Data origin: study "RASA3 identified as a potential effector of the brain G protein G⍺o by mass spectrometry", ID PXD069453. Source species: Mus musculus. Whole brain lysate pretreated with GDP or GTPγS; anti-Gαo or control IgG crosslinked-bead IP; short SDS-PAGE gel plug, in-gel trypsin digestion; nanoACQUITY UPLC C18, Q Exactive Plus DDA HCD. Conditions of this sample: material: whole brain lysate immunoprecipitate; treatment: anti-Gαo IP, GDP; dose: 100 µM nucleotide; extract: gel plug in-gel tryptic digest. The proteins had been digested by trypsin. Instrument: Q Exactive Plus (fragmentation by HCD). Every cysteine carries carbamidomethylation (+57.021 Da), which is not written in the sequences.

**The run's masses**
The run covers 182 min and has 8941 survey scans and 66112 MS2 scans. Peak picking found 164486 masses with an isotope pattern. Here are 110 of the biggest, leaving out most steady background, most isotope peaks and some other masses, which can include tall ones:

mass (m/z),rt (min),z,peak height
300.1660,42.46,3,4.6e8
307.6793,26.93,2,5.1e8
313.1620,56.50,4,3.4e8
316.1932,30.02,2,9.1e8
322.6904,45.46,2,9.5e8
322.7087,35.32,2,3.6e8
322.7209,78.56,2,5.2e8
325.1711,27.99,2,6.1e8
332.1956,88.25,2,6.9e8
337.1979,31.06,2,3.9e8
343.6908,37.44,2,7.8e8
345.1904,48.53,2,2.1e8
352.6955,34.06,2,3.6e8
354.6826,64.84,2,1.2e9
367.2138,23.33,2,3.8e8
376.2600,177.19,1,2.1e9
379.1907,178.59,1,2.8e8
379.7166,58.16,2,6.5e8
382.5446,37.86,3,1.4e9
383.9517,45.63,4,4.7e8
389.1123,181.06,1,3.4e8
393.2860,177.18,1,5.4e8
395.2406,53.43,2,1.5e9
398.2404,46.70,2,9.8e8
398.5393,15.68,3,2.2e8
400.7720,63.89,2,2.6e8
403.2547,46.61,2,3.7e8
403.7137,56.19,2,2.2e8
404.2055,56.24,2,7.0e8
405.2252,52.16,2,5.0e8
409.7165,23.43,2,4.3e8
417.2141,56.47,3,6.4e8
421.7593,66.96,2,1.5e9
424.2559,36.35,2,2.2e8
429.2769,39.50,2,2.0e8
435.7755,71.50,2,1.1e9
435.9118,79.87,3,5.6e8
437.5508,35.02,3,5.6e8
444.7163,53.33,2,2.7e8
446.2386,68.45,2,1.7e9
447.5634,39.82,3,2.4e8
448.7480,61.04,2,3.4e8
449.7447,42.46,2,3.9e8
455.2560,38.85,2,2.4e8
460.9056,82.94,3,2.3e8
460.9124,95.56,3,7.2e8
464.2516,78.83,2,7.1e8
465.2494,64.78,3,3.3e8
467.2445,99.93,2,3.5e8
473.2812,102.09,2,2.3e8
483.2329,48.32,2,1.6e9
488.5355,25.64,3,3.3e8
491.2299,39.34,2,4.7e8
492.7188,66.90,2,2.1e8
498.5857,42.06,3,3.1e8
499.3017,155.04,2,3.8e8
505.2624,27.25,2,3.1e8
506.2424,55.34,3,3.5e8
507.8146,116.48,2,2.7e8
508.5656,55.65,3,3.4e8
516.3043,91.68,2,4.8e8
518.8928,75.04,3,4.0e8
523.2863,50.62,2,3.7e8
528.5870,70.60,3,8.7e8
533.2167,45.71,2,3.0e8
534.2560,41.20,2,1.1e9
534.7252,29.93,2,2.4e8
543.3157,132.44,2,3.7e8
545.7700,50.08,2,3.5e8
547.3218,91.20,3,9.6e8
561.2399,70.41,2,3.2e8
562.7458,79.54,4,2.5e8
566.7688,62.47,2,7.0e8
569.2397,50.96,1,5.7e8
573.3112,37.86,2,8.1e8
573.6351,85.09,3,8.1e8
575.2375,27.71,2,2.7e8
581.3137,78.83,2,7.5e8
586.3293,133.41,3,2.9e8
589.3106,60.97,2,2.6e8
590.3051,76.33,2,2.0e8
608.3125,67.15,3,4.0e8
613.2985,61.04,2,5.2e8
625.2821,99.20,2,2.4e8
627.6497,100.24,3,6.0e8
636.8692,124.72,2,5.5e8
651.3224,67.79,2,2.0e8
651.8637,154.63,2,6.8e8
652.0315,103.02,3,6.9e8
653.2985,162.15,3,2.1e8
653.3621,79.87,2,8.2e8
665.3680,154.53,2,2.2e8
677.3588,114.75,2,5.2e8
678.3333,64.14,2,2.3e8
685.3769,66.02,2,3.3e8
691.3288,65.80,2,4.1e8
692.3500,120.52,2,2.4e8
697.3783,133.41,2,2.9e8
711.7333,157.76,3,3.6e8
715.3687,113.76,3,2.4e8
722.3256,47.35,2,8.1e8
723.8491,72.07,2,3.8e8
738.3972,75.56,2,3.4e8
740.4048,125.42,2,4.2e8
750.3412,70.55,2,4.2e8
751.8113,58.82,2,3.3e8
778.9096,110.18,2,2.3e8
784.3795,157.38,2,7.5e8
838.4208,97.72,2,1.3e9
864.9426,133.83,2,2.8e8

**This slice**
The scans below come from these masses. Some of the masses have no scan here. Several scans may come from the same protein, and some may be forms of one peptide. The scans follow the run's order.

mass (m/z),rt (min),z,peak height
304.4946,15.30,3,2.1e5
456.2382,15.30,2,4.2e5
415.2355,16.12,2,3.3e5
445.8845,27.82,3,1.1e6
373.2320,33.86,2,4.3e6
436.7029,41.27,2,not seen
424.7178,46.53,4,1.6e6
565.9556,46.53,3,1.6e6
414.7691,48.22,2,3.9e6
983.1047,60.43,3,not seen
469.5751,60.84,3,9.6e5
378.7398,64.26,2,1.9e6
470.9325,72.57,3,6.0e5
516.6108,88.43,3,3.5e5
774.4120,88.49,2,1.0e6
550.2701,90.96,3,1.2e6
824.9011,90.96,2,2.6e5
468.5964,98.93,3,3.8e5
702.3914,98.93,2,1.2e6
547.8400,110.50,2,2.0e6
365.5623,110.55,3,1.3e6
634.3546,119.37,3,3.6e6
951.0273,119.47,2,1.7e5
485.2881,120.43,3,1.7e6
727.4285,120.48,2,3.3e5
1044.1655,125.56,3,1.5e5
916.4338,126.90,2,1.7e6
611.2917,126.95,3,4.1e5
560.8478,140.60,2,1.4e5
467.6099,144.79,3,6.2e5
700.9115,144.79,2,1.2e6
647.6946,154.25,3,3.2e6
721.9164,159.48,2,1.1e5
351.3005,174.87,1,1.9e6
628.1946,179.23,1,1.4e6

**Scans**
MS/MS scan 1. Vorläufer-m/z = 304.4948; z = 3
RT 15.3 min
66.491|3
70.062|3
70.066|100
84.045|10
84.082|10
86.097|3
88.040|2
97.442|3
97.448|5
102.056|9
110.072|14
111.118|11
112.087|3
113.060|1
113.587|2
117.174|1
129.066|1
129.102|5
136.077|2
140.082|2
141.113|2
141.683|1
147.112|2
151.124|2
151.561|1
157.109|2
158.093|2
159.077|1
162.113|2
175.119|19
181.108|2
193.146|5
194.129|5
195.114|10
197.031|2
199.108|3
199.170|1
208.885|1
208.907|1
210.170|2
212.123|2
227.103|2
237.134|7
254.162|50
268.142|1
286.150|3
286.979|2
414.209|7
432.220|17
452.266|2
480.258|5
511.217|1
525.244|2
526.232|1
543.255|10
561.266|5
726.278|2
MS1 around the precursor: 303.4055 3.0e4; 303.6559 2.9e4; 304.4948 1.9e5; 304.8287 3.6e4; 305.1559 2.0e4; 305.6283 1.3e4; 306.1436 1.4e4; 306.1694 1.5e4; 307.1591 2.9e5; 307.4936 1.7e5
Likeliest peptide: RPPEEQR
Match confidence: very likely, 95%
From: Elongin-B (Elob, P62869)
Marked peaks: [(175.119, "y1"), (432.220, "y3"), (561.266, "y4"), (254.162, "b2"), (480.258, "b4"), (157.109, "y1-H2O"), (158.093, "y1-NH3"), (286.150, "y2-NH3"), (414.209, "y3-H2O"), (543.255, "y4-H2O"), (237.134, "b2-NH3"), (452.266, "a4"), (195.114, "int. PP"), (199.108, "int. PE-CO"), (227.103, "int. PE"), (70.066, "imm(P)"), (84.045, "imm(E-H2O)"), (102.056, "imm(E)"), (112.087, "imm(R-NH3)")]

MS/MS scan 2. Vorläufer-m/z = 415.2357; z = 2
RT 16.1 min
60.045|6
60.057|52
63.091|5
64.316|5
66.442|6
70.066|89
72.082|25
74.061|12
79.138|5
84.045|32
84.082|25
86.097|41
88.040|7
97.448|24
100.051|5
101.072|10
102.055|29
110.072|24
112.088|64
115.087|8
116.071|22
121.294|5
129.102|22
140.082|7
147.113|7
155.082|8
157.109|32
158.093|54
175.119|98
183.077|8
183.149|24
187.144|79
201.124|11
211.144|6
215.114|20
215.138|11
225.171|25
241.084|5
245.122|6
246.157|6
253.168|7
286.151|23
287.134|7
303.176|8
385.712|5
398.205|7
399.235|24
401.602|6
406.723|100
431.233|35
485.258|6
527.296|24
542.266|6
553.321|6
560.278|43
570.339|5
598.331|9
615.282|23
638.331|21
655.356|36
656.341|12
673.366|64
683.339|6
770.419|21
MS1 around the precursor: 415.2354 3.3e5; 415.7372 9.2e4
Likeliest peptide: RIEQAGR
Match confidence: near certain, 99%
From: WD repeat-containing protein 7 (Wdr7, Q920I9)
Marked peaks: [(175.119, "y1"), (303.176, "y3"), (431.233, "y4"), (560.278, "y5"), (673.366, "y6"), (399.235, "b3"), (527.296, "b4"), (598.331, "b5"), (655.356, "b6"), (157.109, "y1-H2O"), (158.093, "y1-NH3"), (215.114, "y2-NH3"), (286.151, "y3-NH3"), (542.266, "y5-H2O"), (656.341, "y6-NH3"), (253.168, "b2-NH3"), (638.331, "b6-NH3"), (570.339, "a5"), (406.723, "p-NH3²⁺"), (84.045, "imm(E-H2O)"), (86.097, "imm(L/I)"), (101.072, "imm(Q)"), (102.055, "imm(E)"), (112.088, "imm(R-NH3)")]

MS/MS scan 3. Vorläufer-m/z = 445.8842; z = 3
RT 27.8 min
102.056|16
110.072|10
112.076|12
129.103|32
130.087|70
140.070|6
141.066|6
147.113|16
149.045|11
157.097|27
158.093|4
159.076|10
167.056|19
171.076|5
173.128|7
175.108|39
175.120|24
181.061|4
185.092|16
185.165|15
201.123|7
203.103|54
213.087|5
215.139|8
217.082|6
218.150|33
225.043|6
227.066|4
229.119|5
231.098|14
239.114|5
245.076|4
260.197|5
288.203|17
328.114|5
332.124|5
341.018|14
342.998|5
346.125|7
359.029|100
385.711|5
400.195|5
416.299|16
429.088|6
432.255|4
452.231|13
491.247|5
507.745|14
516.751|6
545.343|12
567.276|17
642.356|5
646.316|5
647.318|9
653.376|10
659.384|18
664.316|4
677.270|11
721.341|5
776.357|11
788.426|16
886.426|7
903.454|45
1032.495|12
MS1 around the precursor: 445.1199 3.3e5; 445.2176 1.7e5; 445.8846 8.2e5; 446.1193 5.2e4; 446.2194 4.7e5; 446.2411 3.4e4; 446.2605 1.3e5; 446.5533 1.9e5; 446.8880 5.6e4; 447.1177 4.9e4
Likeliest peptide: TTTEDENEKLR
Match confidence: near certain, 99%
From: Microtubule cross-linking factor 3 (Mtcl3, Q6NZL0)
Marked peaks: [(175.120, "y1"), (288.203, "y2"), (416.299, "y3"), (545.343, "y4"), (659.384, "y5"), (788.426, "y6"), (903.454, "y7"), (452.231, "y7²⁺"), (1032.495, "y8"), (516.751, "y8²⁺"), (567.276, "y9²⁺"), (203.103, "b2"), (677.270, "b6"), (158.093, "y1-NH3"), (642.356, "y5-NH3"), (385.711, "y6-H2O²⁺"), (886.426, "y7-NH3"), (507.745, "y8-H2O²⁺"), (185.092, "b2-H2O"), (175.108, "a2"), (328.114, "int. TED-H2O"), (346.125, "int. TED"), (102.056, "imm(E)")]

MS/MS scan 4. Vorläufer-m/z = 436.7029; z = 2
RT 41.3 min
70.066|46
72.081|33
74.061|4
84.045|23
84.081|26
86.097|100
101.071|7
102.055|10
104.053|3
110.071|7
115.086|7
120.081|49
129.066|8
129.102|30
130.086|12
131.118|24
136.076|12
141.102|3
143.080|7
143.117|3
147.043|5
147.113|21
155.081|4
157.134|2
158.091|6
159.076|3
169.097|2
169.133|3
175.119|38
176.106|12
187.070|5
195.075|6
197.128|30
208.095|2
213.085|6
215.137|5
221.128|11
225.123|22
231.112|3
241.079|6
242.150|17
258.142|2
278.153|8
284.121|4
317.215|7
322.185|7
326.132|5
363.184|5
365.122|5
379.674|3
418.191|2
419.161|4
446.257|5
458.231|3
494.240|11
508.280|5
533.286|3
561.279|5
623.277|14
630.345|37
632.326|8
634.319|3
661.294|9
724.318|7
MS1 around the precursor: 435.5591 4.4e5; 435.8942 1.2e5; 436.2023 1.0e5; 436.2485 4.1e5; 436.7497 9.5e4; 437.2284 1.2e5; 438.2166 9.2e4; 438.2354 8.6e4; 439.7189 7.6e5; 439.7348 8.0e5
Likeliest peptide: [Gln->pyro-Glu]-QEADEGLK
Match confidence: near certain, 99%
From: WD repeat-containing protein 7 (Wdr7, Q920I9)
Marked peaks: [(147.113, "y1"), (317.215, "y3"), (446.257, "y4"), (561.279, "y5"), (632.326, "y6"), (241.079, "b2"), (129.102, "y1-H2O"), (130.086, "y1-NH3"), (84.045, "a1"), (213.085, "a2"), (284.121, "a3"), (84.081, "imm(K-NH3)"), (86.097, "imm(L/I)"), (101.071, "imm(Q)"), (102.055, "imm(E)")]

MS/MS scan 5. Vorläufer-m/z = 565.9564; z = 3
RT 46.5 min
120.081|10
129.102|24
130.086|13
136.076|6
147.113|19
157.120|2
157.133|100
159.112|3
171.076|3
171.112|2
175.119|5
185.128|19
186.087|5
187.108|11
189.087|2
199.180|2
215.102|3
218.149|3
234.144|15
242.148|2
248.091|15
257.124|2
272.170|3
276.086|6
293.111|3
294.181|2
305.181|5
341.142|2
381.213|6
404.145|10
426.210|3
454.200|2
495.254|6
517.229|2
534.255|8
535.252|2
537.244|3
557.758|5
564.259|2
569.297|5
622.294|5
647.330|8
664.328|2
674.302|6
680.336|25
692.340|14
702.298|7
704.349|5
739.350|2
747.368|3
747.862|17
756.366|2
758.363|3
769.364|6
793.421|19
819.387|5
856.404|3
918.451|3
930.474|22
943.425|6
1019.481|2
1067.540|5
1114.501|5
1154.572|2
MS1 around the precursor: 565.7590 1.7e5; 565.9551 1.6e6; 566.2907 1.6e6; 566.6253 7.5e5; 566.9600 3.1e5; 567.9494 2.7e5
Likeliest peptide: AIQGATSHHLGQNFSK
Match confidence: near certain, 99%
From: Bifunctional glutamate/proline--tRNA ligase (Eprs1, Q8CGC7)
Marked peaks: [(147.113, "y1"), (234.144, "y2"), (381.213, "y3"), (495.254, "y4"), (680.336, "y6"), (793.421, "y7"), (930.474, "y8"), (1067.540, "y9"), (1154.572, "y10"), (692.340, "y13²⁺"), (756.366, "y14²⁺"), (185.128, "b2"), (129.102, "y1-H2O"), (130.086, "y1-NH3"), (747.368, "y14-H2O²⁺"), (747.862, "y14-NH3²⁺"), (157.133, "a2"), (171.076, "int. TS-H2O"), (171.112, "int. LG"), (186.087, "int. QG"), (189.087, "int. TS"), (242.148, "int. IQ"), (257.124, "int. QGA"), (120.081, "imm(F)")]

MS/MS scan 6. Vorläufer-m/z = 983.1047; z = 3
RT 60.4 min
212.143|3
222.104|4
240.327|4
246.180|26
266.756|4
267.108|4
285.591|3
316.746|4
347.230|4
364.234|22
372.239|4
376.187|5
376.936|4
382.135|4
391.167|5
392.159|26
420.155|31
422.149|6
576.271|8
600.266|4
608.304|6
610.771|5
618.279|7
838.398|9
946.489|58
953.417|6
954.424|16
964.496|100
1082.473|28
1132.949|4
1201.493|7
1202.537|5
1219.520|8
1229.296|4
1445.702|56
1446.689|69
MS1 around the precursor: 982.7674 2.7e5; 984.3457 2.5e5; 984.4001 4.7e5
Likeliest peptide: unidentified

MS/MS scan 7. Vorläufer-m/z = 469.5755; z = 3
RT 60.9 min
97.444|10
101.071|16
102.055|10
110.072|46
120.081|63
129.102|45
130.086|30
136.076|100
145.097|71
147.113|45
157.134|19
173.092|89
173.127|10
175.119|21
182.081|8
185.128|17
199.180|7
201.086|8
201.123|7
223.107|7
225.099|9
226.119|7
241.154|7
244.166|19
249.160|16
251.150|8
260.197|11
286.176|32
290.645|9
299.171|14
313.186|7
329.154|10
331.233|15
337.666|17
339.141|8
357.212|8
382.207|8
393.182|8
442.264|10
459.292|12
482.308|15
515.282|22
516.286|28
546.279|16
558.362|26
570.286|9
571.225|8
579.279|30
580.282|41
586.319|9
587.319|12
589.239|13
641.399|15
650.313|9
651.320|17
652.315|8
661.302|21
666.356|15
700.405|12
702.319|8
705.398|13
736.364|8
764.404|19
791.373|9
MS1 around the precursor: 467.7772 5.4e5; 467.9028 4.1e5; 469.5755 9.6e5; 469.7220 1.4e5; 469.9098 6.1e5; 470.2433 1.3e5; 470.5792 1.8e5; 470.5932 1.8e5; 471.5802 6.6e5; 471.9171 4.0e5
Likeliest peptide: YSHNSLM[Oxidation]VQAIK
Match confidence: near certain, 99%
From: WD repeat-containing protein 7 (Wdr7, Q920I9)
Marked peaks: [(147.113, "y1"), (260.197, "y2"), (331.233, "y3"), (459.292, "y4"), (558.362, "y5"), (705.398, "y6"), (589.239, "b5"), (702.319, "b6"), (129.102, "y1-H2O"), (130.086, "y1-NH3"), (442.264, "y4-NH3"), (641.399, "y6-CH4SO"), (571.225, "b5-H2O"), (223.107, "a2"), (299.171, "int. VQA"), (313.186, "int. QAI"), (339.141, "int. SHN"), (101.071, "imm(Q)"), (110.072, "imm(H)"), (136.076, "imm(Y)")]

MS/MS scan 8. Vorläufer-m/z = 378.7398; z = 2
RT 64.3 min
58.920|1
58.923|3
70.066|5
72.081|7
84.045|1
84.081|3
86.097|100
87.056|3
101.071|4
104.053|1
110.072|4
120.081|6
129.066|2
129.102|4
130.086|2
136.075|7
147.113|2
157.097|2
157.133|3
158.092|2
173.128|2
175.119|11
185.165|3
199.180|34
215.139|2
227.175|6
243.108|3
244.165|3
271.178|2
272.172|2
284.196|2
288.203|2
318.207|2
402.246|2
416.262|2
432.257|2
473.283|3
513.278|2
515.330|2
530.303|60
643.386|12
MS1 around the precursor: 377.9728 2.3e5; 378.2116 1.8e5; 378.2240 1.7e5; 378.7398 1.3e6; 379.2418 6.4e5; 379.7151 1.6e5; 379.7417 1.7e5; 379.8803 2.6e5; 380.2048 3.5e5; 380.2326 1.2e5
Likeliest peptide: LLGANIR
Match confidence: very likely, 95%
From: Bifunctional glutamate/proline--tRNA ligase (Eprs1, Q8CGC7) (or a close relative)
Marked peaks: [(175.119, "y1"), (288.203, "y2"), (402.246, "y3"), (473.283, "y4"), (530.303, "y5"), (643.386, "y6"), (227.175, "b2"), (284.196, "b3"), (158.092, "y1-NH3"), (271.178, "y2-NH3"), (513.278, "y5-NH3"), (199.180, "a2"), (101.071, "int. GA-CO"), (129.066, "int. GA"), (243.108, "int. GAN"), (86.097, "imm(L/I)"), (87.056, "imm(N)")]

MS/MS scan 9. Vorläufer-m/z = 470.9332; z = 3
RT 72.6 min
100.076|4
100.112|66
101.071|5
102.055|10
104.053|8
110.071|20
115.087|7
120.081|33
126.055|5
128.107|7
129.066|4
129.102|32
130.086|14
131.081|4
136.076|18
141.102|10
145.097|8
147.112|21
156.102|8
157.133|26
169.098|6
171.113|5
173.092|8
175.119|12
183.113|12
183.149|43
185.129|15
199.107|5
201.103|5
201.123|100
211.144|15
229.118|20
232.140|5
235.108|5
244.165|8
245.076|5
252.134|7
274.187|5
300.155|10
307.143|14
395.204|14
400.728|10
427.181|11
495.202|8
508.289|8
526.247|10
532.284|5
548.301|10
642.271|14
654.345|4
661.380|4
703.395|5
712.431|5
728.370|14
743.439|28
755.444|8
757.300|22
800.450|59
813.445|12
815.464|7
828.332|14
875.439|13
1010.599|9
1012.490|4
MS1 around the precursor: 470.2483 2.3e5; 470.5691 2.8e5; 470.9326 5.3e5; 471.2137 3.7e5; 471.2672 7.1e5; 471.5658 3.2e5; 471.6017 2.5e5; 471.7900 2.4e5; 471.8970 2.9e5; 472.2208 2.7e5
Likeliest peptide: DIATPIPAEEVKK
Match confidence: near certain, 99%
From: Calcium-dependent secretion activator 2 (Cadps2, Q8BYR5)
Marked peaks: [(147.112, "y1"), (703.395, "y6"), (800.450, "y7"), (400.728, "y7²⁺"), (229.118, "b2"), (300.155, "b3"), (129.102, "y1-H2O"), (130.086, "y1-NH3"), (201.123, "a2"), (427.181, "int. PAEE"), (526.247, "int. PAEEV"), (654.345, "int. PAEEVK"), (102.055, "imm(E)")]

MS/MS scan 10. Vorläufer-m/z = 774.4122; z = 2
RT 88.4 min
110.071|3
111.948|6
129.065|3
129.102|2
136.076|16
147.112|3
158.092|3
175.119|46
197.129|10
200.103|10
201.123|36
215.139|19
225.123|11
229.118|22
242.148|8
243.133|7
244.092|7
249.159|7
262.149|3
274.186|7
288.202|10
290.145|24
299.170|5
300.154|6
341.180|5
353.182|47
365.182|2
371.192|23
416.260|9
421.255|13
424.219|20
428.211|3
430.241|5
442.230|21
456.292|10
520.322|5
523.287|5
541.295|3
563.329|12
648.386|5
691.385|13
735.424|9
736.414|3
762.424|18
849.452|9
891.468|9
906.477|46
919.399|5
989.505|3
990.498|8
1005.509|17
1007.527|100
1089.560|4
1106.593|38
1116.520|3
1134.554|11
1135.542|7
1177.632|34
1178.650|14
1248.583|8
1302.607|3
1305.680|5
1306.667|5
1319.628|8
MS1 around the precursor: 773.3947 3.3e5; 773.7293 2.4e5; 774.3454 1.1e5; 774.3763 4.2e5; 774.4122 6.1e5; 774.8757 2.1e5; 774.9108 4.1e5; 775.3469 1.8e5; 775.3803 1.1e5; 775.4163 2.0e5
Likeliest peptide: EIQAVTGNSQVFVR
Match confidence: near certain, 99%
From: Retinol dehydrogenase 11 (Rdh11, Q9QYF1)
Marked peaks: [(175.119, "y1"), (274.186, "y2"), (421.255, "y3"), (520.322, "y4"), (648.386, "y5"), (735.424, "y6"), (849.452, "y7"), (906.477, "y8"), (1007.527, "y9"), (1106.593, "y10"), (1177.632, "y11"), (1305.680, "y12"), (243.133, "b2"), (371.192, "b3"), (442.230, "b4"), (541.295, "b5"), (158.092, "y1-NH3"), (989.505, "y9-H2O"), (990.498, "y9-NH3"), (1089.560, "y10-NH3"), (225.123, "b2-H2O"), (353.182, "b3-H2O"), (424.219, "b4-H2O"), (523.287, "b5-H2O"), (215.139, "a2"), (200.103, "int. QA"), (201.123, "int. VT"), (242.148, "int. IQ"), (299.170, "int. QAV")]
Apparently also in the isolation window: DIANENEAQFQIR, charge 2, m/z 774.38; its peaks: b2 229.118, y2 288.202, b3 300.154, y3 416.260, y4 563.329, y5 691.385, y6 762.424, y7 891.468, y8 1005.509, y9 1134.554, y11 1319.628

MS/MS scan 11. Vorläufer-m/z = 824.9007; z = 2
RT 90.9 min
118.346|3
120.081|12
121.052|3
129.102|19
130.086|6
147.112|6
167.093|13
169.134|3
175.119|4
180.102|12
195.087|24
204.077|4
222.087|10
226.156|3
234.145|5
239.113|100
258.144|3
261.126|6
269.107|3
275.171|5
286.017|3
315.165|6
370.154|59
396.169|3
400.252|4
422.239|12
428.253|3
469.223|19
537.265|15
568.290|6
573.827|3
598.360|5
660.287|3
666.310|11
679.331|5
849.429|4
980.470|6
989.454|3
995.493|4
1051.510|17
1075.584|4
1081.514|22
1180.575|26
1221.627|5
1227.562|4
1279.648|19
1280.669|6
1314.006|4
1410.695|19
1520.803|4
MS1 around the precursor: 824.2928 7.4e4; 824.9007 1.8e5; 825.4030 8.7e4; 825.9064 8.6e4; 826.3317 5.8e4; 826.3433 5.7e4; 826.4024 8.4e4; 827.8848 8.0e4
Likeliest peptide: THMVVSNTLEDFQK
Match confidence: near certain, 99%
From: Bifunctional glutamate/proline--tRNA ligase (Eprs1, Q8CGC7)
Marked peaks: [(147.112, "y1"), (275.171, "y2"), (422.239, "y3"), (537.265, "y4"), (666.310, "y5"), (1081.514, "y9"), (1180.575, "y10"), (1279.648, "y11"), (1410.695, "y12"), (239.113, "b2"), (370.154, "b3"), (469.223, "b4"), (568.290, "b5"), (1227.562, "b11"), (129.102, "y1-H2O"), (130.086, "y1-NH3"), (258.144, "y2-NH3"), (269.107, "int. HM"), (120.081, "imm(F)")]

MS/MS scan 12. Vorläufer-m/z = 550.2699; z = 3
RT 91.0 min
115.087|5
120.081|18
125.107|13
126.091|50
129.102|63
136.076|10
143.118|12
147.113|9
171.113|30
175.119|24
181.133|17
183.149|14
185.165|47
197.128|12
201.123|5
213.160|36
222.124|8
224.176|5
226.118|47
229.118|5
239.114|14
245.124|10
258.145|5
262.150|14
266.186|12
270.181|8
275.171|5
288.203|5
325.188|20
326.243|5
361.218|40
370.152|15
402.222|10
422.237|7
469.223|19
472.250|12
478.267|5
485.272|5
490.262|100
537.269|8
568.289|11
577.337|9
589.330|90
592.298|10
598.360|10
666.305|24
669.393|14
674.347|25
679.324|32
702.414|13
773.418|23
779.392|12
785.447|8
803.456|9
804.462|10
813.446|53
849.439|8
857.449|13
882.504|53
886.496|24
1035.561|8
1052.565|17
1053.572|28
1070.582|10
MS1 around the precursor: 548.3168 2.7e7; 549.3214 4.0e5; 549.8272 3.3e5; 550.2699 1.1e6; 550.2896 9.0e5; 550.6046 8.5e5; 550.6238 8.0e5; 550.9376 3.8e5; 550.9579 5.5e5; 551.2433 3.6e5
The same neutral mass as scan 11, at another charge and at about the same time. The peaks in common include scan 11's b3, b4, b5, y1, y2, y3, y4 and y5.
Likeliest peptide: THMVVSNTLEDFQK
Match confidence: very likely, 90%
From: Bifunctional glutamate/proline--tRNA ligase (Eprs1, Q8CGC7)
Marked peaks: [(147.113, "y1"), (275.171, "y2"), (422.237, "y3"), (537.269, "y4"), (666.305, "y5"), (779.392, "y6"), (239.114, "b2"), (370.152, "b3"), (469.223, "b4"), (568.289, "b5"), (129.102, "y1-H2O"), (258.145, "y2-NH3"), (120.081, "imm(F)")]

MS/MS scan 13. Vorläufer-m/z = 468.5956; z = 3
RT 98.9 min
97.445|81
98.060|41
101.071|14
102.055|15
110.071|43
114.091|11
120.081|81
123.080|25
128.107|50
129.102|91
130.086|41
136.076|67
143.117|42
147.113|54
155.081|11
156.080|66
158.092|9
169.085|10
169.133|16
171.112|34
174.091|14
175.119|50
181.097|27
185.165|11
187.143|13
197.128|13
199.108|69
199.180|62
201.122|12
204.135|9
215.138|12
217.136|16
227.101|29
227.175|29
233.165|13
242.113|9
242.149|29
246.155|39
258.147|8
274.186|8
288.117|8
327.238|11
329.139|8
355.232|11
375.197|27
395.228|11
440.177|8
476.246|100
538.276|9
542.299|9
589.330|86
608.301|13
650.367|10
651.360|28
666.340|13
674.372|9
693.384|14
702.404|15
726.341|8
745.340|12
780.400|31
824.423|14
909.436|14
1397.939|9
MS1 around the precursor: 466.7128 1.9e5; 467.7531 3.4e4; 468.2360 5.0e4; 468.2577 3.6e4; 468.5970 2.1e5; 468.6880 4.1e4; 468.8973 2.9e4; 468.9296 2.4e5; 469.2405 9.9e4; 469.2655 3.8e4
Likeliest peptide: LIADTSTIITEAR
Match confidence: near certain, 99%
From: Microtubule cross-linking factor 3 (Mtcl3, Q6NZL0)
Marked peaks: [(175.119, "y1"), (246.155, "y2"), (375.197, "y3"), (476.246, "y4"), (589.330, "y5"), (227.175, "b2"), (158.092, "y1-NH3"), (395.228, "b4-H2O"), (199.180, "a2"), (288.117, "int. ADT"), (102.055, "imm(E)")]

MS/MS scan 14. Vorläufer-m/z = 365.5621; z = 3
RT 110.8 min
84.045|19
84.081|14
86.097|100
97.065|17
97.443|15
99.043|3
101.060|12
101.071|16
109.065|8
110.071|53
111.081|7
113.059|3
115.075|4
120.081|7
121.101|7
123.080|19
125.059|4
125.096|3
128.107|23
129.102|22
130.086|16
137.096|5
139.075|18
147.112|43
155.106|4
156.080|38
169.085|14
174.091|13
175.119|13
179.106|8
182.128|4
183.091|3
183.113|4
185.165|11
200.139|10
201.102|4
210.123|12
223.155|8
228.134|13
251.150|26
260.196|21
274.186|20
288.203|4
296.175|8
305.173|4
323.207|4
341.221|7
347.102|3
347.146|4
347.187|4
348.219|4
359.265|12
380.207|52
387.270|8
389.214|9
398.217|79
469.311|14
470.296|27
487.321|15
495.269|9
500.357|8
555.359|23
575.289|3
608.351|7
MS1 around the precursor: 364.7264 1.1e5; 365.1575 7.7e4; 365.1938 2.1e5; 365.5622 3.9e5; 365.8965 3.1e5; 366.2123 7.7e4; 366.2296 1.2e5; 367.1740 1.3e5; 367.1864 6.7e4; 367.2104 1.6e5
Likeliest peptide: HLFPIQVIK
Match confidence: near certain, 99%
From: WD repeat-containing protein 7 (Wdr7, Q920I9)
Marked peaks: [(147.112, "y1"), (260.196, "y2"), (359.265, "y3"), (487.321, "y4"), (251.150, "b2"), (398.217, "b3"), (495.269, "b4"), (608.351, "b5"), (129.102, "y1-H2O"), (130.086, "y1-NH3"), (469.311, "y4-H2O"), (470.296, "y4-NH3"), (380.207, "b3-H2O"), (223.155, "a2"), (200.139, "int. QV-CO"), (228.134, "int. QV"), (84.045, "imm(Q-NH3)"), (84.081, "imm(K-NH3)"), (86.097, "imm(L/I)"), (101.071, "imm(Q)"), (110.071, "imm(H)"), (120.081, "imm(F)")]

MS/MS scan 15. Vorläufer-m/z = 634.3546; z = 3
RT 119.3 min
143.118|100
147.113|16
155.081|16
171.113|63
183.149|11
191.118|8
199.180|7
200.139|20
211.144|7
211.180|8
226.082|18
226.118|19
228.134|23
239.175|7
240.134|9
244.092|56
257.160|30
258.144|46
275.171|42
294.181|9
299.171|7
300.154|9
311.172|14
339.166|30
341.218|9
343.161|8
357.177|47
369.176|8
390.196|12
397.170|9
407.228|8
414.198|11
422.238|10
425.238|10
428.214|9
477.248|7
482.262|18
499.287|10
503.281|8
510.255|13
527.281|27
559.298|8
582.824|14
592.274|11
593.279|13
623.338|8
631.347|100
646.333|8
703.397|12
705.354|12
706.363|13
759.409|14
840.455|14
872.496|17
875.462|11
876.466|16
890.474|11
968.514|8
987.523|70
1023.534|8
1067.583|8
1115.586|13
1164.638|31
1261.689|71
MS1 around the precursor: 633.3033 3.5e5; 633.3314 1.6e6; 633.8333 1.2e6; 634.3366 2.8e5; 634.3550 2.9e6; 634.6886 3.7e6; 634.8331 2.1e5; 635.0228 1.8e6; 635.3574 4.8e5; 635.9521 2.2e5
Likeliest peptide: AVENLIPPVQHSLLDQK
Match confidence: near certain, 99%
From: WD repeat-containing protein 7 (Wdr7, Q920I9)
Marked peaks: [(147.113, "y1"), (275.171, "y2"), (390.196, "y3"), (503.281, "y4"), (703.397, "y6"), (840.455, "y7"), (968.514, "y8"), (1067.583, "y9"), (1164.638, "y10"), (582.824, "y10²⁺"), (1261.689, "y11"), (631.347, "y11²⁺"), (171.113, "b2"), (300.154, "b3"), (414.198, "b4"), (527.281, "b5"), (257.160, "y2-H2O"), (258.144, "y2-NH3"), (397.170, "b4-NH3"), (510.255, "b5-NH3"), (623.338, "b6-NH3"), (143.118, "a2"), (499.287, "a5"), (183.149, "int. IP-CO"), (200.139, "int. NL-CO"), (211.144, "int. IP"), (226.082, "int. EN-H2O"), (228.134, "int. NL"), (244.092, "int. EN"), (294.181, "int. PPV"), (339.166, "int. ENL-H2O"), (341.218, "int. NLI"), (343.161, "int. VEN"), (357.177, "int. ENL"), (422.238, "int. PPVQ"), (559.298, "int. PPVQH"), (646.333, "int. PPVQHS")]

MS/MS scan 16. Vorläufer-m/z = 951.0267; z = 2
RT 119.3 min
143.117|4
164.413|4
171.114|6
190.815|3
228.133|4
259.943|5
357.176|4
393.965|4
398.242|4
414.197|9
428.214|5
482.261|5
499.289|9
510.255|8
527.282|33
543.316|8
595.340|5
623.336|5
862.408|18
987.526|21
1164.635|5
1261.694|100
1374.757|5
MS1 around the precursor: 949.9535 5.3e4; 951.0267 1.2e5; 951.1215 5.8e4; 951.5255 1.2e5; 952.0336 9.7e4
The same neutral mass as scan 15, at another charge and at about the same time. Shared peaks include that scan's b2, b4, b5, y10 and y11.
Likeliest peptide: AVENLIPPVQHSLLDQK
Match confidence: very likely, 90%
From: WD repeat-containing protein 7 (Wdr7, Q920I9)
Marked peaks: [(1164.635, "y10"), (1261.694, "y11"), (1374.757, "y12"), (171.114, "b2"), (414.197, "b4"), (527.282, "b5"), (510.255, "b5-NH3"), (623.336, "b6-NH3"), (143.117, "a2"), (499.289, "a5"), (228.133, "int. NL"), (357.176, "int. ENL")]

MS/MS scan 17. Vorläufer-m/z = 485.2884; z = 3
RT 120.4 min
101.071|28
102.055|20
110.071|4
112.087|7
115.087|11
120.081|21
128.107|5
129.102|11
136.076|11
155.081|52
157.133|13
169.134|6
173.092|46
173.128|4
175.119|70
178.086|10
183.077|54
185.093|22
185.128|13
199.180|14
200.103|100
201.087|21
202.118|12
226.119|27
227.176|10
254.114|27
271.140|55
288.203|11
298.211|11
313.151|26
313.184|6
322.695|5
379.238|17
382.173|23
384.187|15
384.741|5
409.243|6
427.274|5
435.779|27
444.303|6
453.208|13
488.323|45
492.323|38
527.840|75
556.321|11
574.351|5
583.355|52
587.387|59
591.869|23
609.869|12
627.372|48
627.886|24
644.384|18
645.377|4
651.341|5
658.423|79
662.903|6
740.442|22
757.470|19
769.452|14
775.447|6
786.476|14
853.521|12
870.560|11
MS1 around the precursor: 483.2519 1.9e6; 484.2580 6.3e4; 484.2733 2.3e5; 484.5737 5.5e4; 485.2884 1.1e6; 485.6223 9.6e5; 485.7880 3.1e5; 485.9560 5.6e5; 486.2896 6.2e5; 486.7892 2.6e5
Likeliest peptide: EAAQALLLAELRR
Match confidence: near certain, 99%
From: WD repeat-containing protein 7 (Wdr7, Q920I9)
Marked peaks: [(175.119, "y1"), (444.303, "y3"), (644.384, "y5"), (322.695, "y5²⁺"), (757.470, "y6"), (379.238, "y6²⁺"), (435.779, "y7²⁺"), (492.323, "y8²⁺"), (527.840, "y9²⁺"), (591.869, "y10²⁺"), (662.903, "y12²⁺"), (201.087, "b2"), (427.274, "y3-NH3"), (556.321, "y4-NH3"), (740.442, "y6-NH3"), (853.521, "y7-NH3"), (583.355, "y10-NH3²⁺"), (183.077, "b2-H2O"), (254.114, "b3-H2O"), (382.173, "b4-H2O"), (453.208, "b5-H2O"), (102.055, "a1"), (173.092, "a2"), (157.133, "int. AL-CO"), (185.128, "int. AL"), (199.180, "int. LL-CO"), (200.103, "int. AQ"), (227.176, "int. LL"), (271.140, "int. AAQ"), (298.211, "int. ALL"), (313.184, "int. QAL"), (101.071, "imm(Q)"), (112.087, "imm(R-NH3)")]

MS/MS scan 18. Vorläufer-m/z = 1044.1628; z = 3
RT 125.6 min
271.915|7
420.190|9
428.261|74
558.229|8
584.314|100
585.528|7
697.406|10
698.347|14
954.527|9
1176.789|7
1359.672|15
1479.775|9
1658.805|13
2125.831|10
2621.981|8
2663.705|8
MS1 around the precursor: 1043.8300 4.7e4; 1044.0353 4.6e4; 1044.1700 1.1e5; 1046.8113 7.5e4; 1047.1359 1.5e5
Likeliest peptide: no confident match

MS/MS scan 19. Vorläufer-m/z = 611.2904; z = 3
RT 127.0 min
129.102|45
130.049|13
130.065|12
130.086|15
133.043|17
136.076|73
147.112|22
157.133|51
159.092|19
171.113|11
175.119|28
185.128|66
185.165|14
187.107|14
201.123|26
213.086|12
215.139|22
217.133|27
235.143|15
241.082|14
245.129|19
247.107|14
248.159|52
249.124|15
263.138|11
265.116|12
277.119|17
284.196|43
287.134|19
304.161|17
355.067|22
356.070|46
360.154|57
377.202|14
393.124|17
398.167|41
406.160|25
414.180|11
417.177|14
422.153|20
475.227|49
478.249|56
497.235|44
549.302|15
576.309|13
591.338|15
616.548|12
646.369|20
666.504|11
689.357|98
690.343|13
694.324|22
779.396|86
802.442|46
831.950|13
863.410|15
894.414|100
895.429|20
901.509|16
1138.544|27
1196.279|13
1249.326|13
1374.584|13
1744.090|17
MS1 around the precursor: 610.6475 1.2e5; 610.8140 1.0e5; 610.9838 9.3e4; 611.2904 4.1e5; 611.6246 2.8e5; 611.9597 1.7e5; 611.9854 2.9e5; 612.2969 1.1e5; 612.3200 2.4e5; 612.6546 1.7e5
Likeliest peptide: IAVYSCPFDGMITETK
Match confidence: near certain, 99%
From: T-complex protein 1 subunit theta (Cct8, P42932)
Marked peaks: [(147.112, "y1"), (248.159, "y2"), (377.202, "y3"), (478.249, "y4"), (591.338, "y5"), (779.396, "y7"), (894.414, "y8"), (1138.544, "y10"), (185.128, "b2"), (284.196, "b3"), (694.324, "b6"), (129.102, "y1-H2O"), (130.086, "y1-NH3"), (157.133, "a2"), (360.154, "int. PFD"), (417.177, "int. PFDG"), (133.043, "imm(C(cam))"), (136.076, "imm(Y)")]

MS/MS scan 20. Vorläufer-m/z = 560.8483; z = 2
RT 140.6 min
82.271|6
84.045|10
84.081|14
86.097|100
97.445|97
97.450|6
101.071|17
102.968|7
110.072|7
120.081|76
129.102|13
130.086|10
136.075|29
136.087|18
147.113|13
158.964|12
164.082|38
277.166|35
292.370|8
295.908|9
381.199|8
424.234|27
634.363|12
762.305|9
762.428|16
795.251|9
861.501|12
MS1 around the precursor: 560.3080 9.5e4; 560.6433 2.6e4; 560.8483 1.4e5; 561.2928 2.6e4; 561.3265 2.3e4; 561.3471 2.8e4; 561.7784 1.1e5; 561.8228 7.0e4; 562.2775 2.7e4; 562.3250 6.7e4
Relative to scan 14, this peptide measures about 26.02 Da heavier. The peaks in common include scan 14's y1. Shifted by that mass: that scan's b2 to 277.166, b3 to 424.234, b5 to 634.363.
Likeliest peptide: [Delta:H(2)C(2)]-HLFPIQVIK
Match confidence: very likely, 85%
From: WD repeat-containing protein 7 (Wdr7, Q920I9)
Marked peaks: [(147.113, "y1"), (164.082, "b1"), (277.166, "b2"), (424.234, "b3"), (634.363, "b5"), (762.428, "b6"), (861.501, "b7"), (129.102, "y1-H2O"), (130.086, "y1-NH3"), (136.087, "a1"), (84.045, "imm(Q-NH3)"), (84.081, "imm(K-NH3)"), (86.097, "imm(L/I)"), (101.071, "imm(Q)"), (110.072, "imm(H)"), (120.081, "imm(F)")]

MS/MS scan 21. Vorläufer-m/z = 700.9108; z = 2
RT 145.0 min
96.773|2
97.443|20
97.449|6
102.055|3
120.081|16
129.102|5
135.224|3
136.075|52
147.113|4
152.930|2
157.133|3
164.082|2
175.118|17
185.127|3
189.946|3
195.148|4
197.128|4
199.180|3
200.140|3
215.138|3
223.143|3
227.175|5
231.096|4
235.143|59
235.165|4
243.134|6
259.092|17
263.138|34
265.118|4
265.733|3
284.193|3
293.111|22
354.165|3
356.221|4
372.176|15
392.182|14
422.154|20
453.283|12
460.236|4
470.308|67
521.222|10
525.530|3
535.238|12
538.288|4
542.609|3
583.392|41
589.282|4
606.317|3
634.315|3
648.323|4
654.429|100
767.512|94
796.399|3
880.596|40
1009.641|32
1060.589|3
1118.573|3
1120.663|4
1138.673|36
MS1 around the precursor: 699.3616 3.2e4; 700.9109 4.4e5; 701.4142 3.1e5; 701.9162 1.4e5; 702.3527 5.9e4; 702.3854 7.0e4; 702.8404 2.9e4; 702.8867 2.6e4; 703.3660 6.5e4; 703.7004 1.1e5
Likeliest peptide: VYEELLAIPVVR
Match confidence: near certain, 99%
From: Bifunctional glutamate/proline--tRNA ligase (Eprs1, Q8CGC7)
Marked peaks: [(175.118, "y1"), (470.308, "y4"), (583.392, "y5"), (654.429, "y6"), (767.512, "y7"), (880.596, "y8"), (1009.641, "y9"), (1138.673, "y10"), (263.138, "b2"), (392.182, "b3"), (521.222, "b4"), (453.283, "y4-NH3"), (1120.663, "y10-H2O"), (235.143, "a2"), (157.133, "int. LA-CO"), (185.127, "int. LA"), (197.128, "int. PV"), (199.180, "int. LL-CO"), (215.138, "int. EL-CO"), (227.175, "int. LL"), (231.096, "int. EE-CO"), (243.134, "int. EL"), (259.092, "int. EE"), (265.118, "int. YE-CO"), (293.111, "int. YE"), (354.165, "int. EEL-H2O"), (372.176, "int. EEL"), (422.154, "int. YEE"), (535.238, "int. YEEL"), (102.055, "imm(E)"), (136.075, "imm(Y)")]

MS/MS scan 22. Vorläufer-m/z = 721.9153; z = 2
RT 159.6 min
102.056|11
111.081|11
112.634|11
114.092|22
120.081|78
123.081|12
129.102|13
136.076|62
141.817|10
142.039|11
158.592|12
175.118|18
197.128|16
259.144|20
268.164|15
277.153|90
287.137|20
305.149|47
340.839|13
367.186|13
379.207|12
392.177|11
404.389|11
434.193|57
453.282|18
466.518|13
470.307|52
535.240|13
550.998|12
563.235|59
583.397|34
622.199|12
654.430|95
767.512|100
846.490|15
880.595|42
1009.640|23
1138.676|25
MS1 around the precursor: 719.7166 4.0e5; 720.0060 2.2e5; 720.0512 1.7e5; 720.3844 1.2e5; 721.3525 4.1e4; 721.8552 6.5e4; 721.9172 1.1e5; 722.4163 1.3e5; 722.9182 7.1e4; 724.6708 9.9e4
Against scan 21, the neutral mass is about 42.01 Da heavier. Recurring here: that scan's y1, y4, y5, y6, y7, y8, y9 and y10. Shifted by that mass: scan 21's b2 to 305.149, b3 to 434.193, b4 to 563.235.
Likeliest peptide: [Acetyl]-VYEELLAIPVVR
Match confidence: very likely, 90%
From: Bifunctional glutamate/proline--tRNA ligase (Eprs1, Q8CGC7)
Marked peaks: [(175.118, "y1"), (470.307, "y4"), (583.397, "y5"), (654.430, "y6"), (767.512, "y7"), (880.595, "y8"), (1009.640, "y9"), (1138.676, "y10"), (305.149, "b2"), (434.193, "b3"), (563.235, "b4"), (453.282, "y4-NH3"), (287.137, "b2-H2O"), (114.092, "a1"), (277.153, "a2"), (535.240, "a4"), (197.128, "int. PV"), (102.056, "imm(E)"), (136.076, "imm(Y)")]

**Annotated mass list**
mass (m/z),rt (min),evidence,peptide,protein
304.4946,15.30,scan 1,RPPEEQR,Elob
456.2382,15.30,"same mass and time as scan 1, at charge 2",RPPEEQR,Elob
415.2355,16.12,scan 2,RIEQAGR,Wdr7
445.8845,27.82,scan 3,TTTEDENEKLR,Mtcl3
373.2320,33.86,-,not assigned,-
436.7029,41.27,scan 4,[Gln->pyro-Glu]-QEADEGLK,Wdr7
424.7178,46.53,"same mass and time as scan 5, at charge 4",AIQGATSHHLGQNFSK,Eprs1
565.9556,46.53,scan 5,AIQGATSHHLGQNFSK,Eprs1
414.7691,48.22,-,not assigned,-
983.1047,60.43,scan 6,not assigned,-
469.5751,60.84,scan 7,YSHNSLM[Oxidation]VQAIK,Wdr7
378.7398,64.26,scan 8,LLGANIR,Eprs1 (or a close relative)
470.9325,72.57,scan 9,DIATPIPAEEVKK,Cadps2
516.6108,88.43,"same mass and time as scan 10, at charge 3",EIQAVTGNSQVFVR,Rdh11
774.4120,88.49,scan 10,EIQAVTGNSQVFVR,Rdh11
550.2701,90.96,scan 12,THMVVSNTLEDFQK,Eprs1
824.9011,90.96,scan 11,THMVVSNTLEDFQK,Eprs1
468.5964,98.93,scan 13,LIADTSTIITEAR,Mtcl3
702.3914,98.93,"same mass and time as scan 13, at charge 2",LIADTSTIITEAR,Mtcl3
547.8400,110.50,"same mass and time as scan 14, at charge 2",HLFPIQVIK,Wdr7
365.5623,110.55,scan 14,HLFPIQVIK,Wdr7
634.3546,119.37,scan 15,AVENLIPPVQHSLLDQK,Wdr7
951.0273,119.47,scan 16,AVENLIPPVQHSLLDQK,Wdr7
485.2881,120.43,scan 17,EAAQALLLAELRR,Wdr7
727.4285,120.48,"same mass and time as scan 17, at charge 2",EAAQALLLAELRR,Wdr7
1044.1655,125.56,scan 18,not assigned,-
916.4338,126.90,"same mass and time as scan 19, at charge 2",IAVYSCPFDGMITETK,Cct8
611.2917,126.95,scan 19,IAVYSCPFDGMITETK,Cct8
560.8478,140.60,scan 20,[Delta:H(2)C(2)]-HLFPIQVIK,Wdr7
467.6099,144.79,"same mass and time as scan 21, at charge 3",VYEELLAIPVVR,Eprs1
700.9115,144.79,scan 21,VYEELLAIPVVR,Eprs1
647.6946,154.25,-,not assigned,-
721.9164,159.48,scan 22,[Acetyl]-VYEELLAIPVVR,Eprs1
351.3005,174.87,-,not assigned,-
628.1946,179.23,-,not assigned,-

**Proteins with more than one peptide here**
- Scans 2, 4, 7, 14, 15, 16, 17 and 20: 6 peptides of WD repeat-containing protein 7 (Wdr7, Q920I9). These scans cover residues 303-319, 365-372, 559-567, 669-680 and 1024-1042 of its 1489 residues.
- Scans 3 and 13: 2 peptides of Microtubule cross-linking factor 3 (Mtcl3, Q6NZL0). These scans cover residues 461-471 and 830-842 of its 945 residues.
- Scans 5, 8, 11, 12, 21 and 22: 4 peptides of Bifunctional glutamate/proline--tRNA ligase (Eprs1, Q8CGC7). These scans cover residues 1196-1207, 1235-1250, 1334-1340 and 1422-1435 of its 1512 residues. 1 of the peptides could also come from a close relative.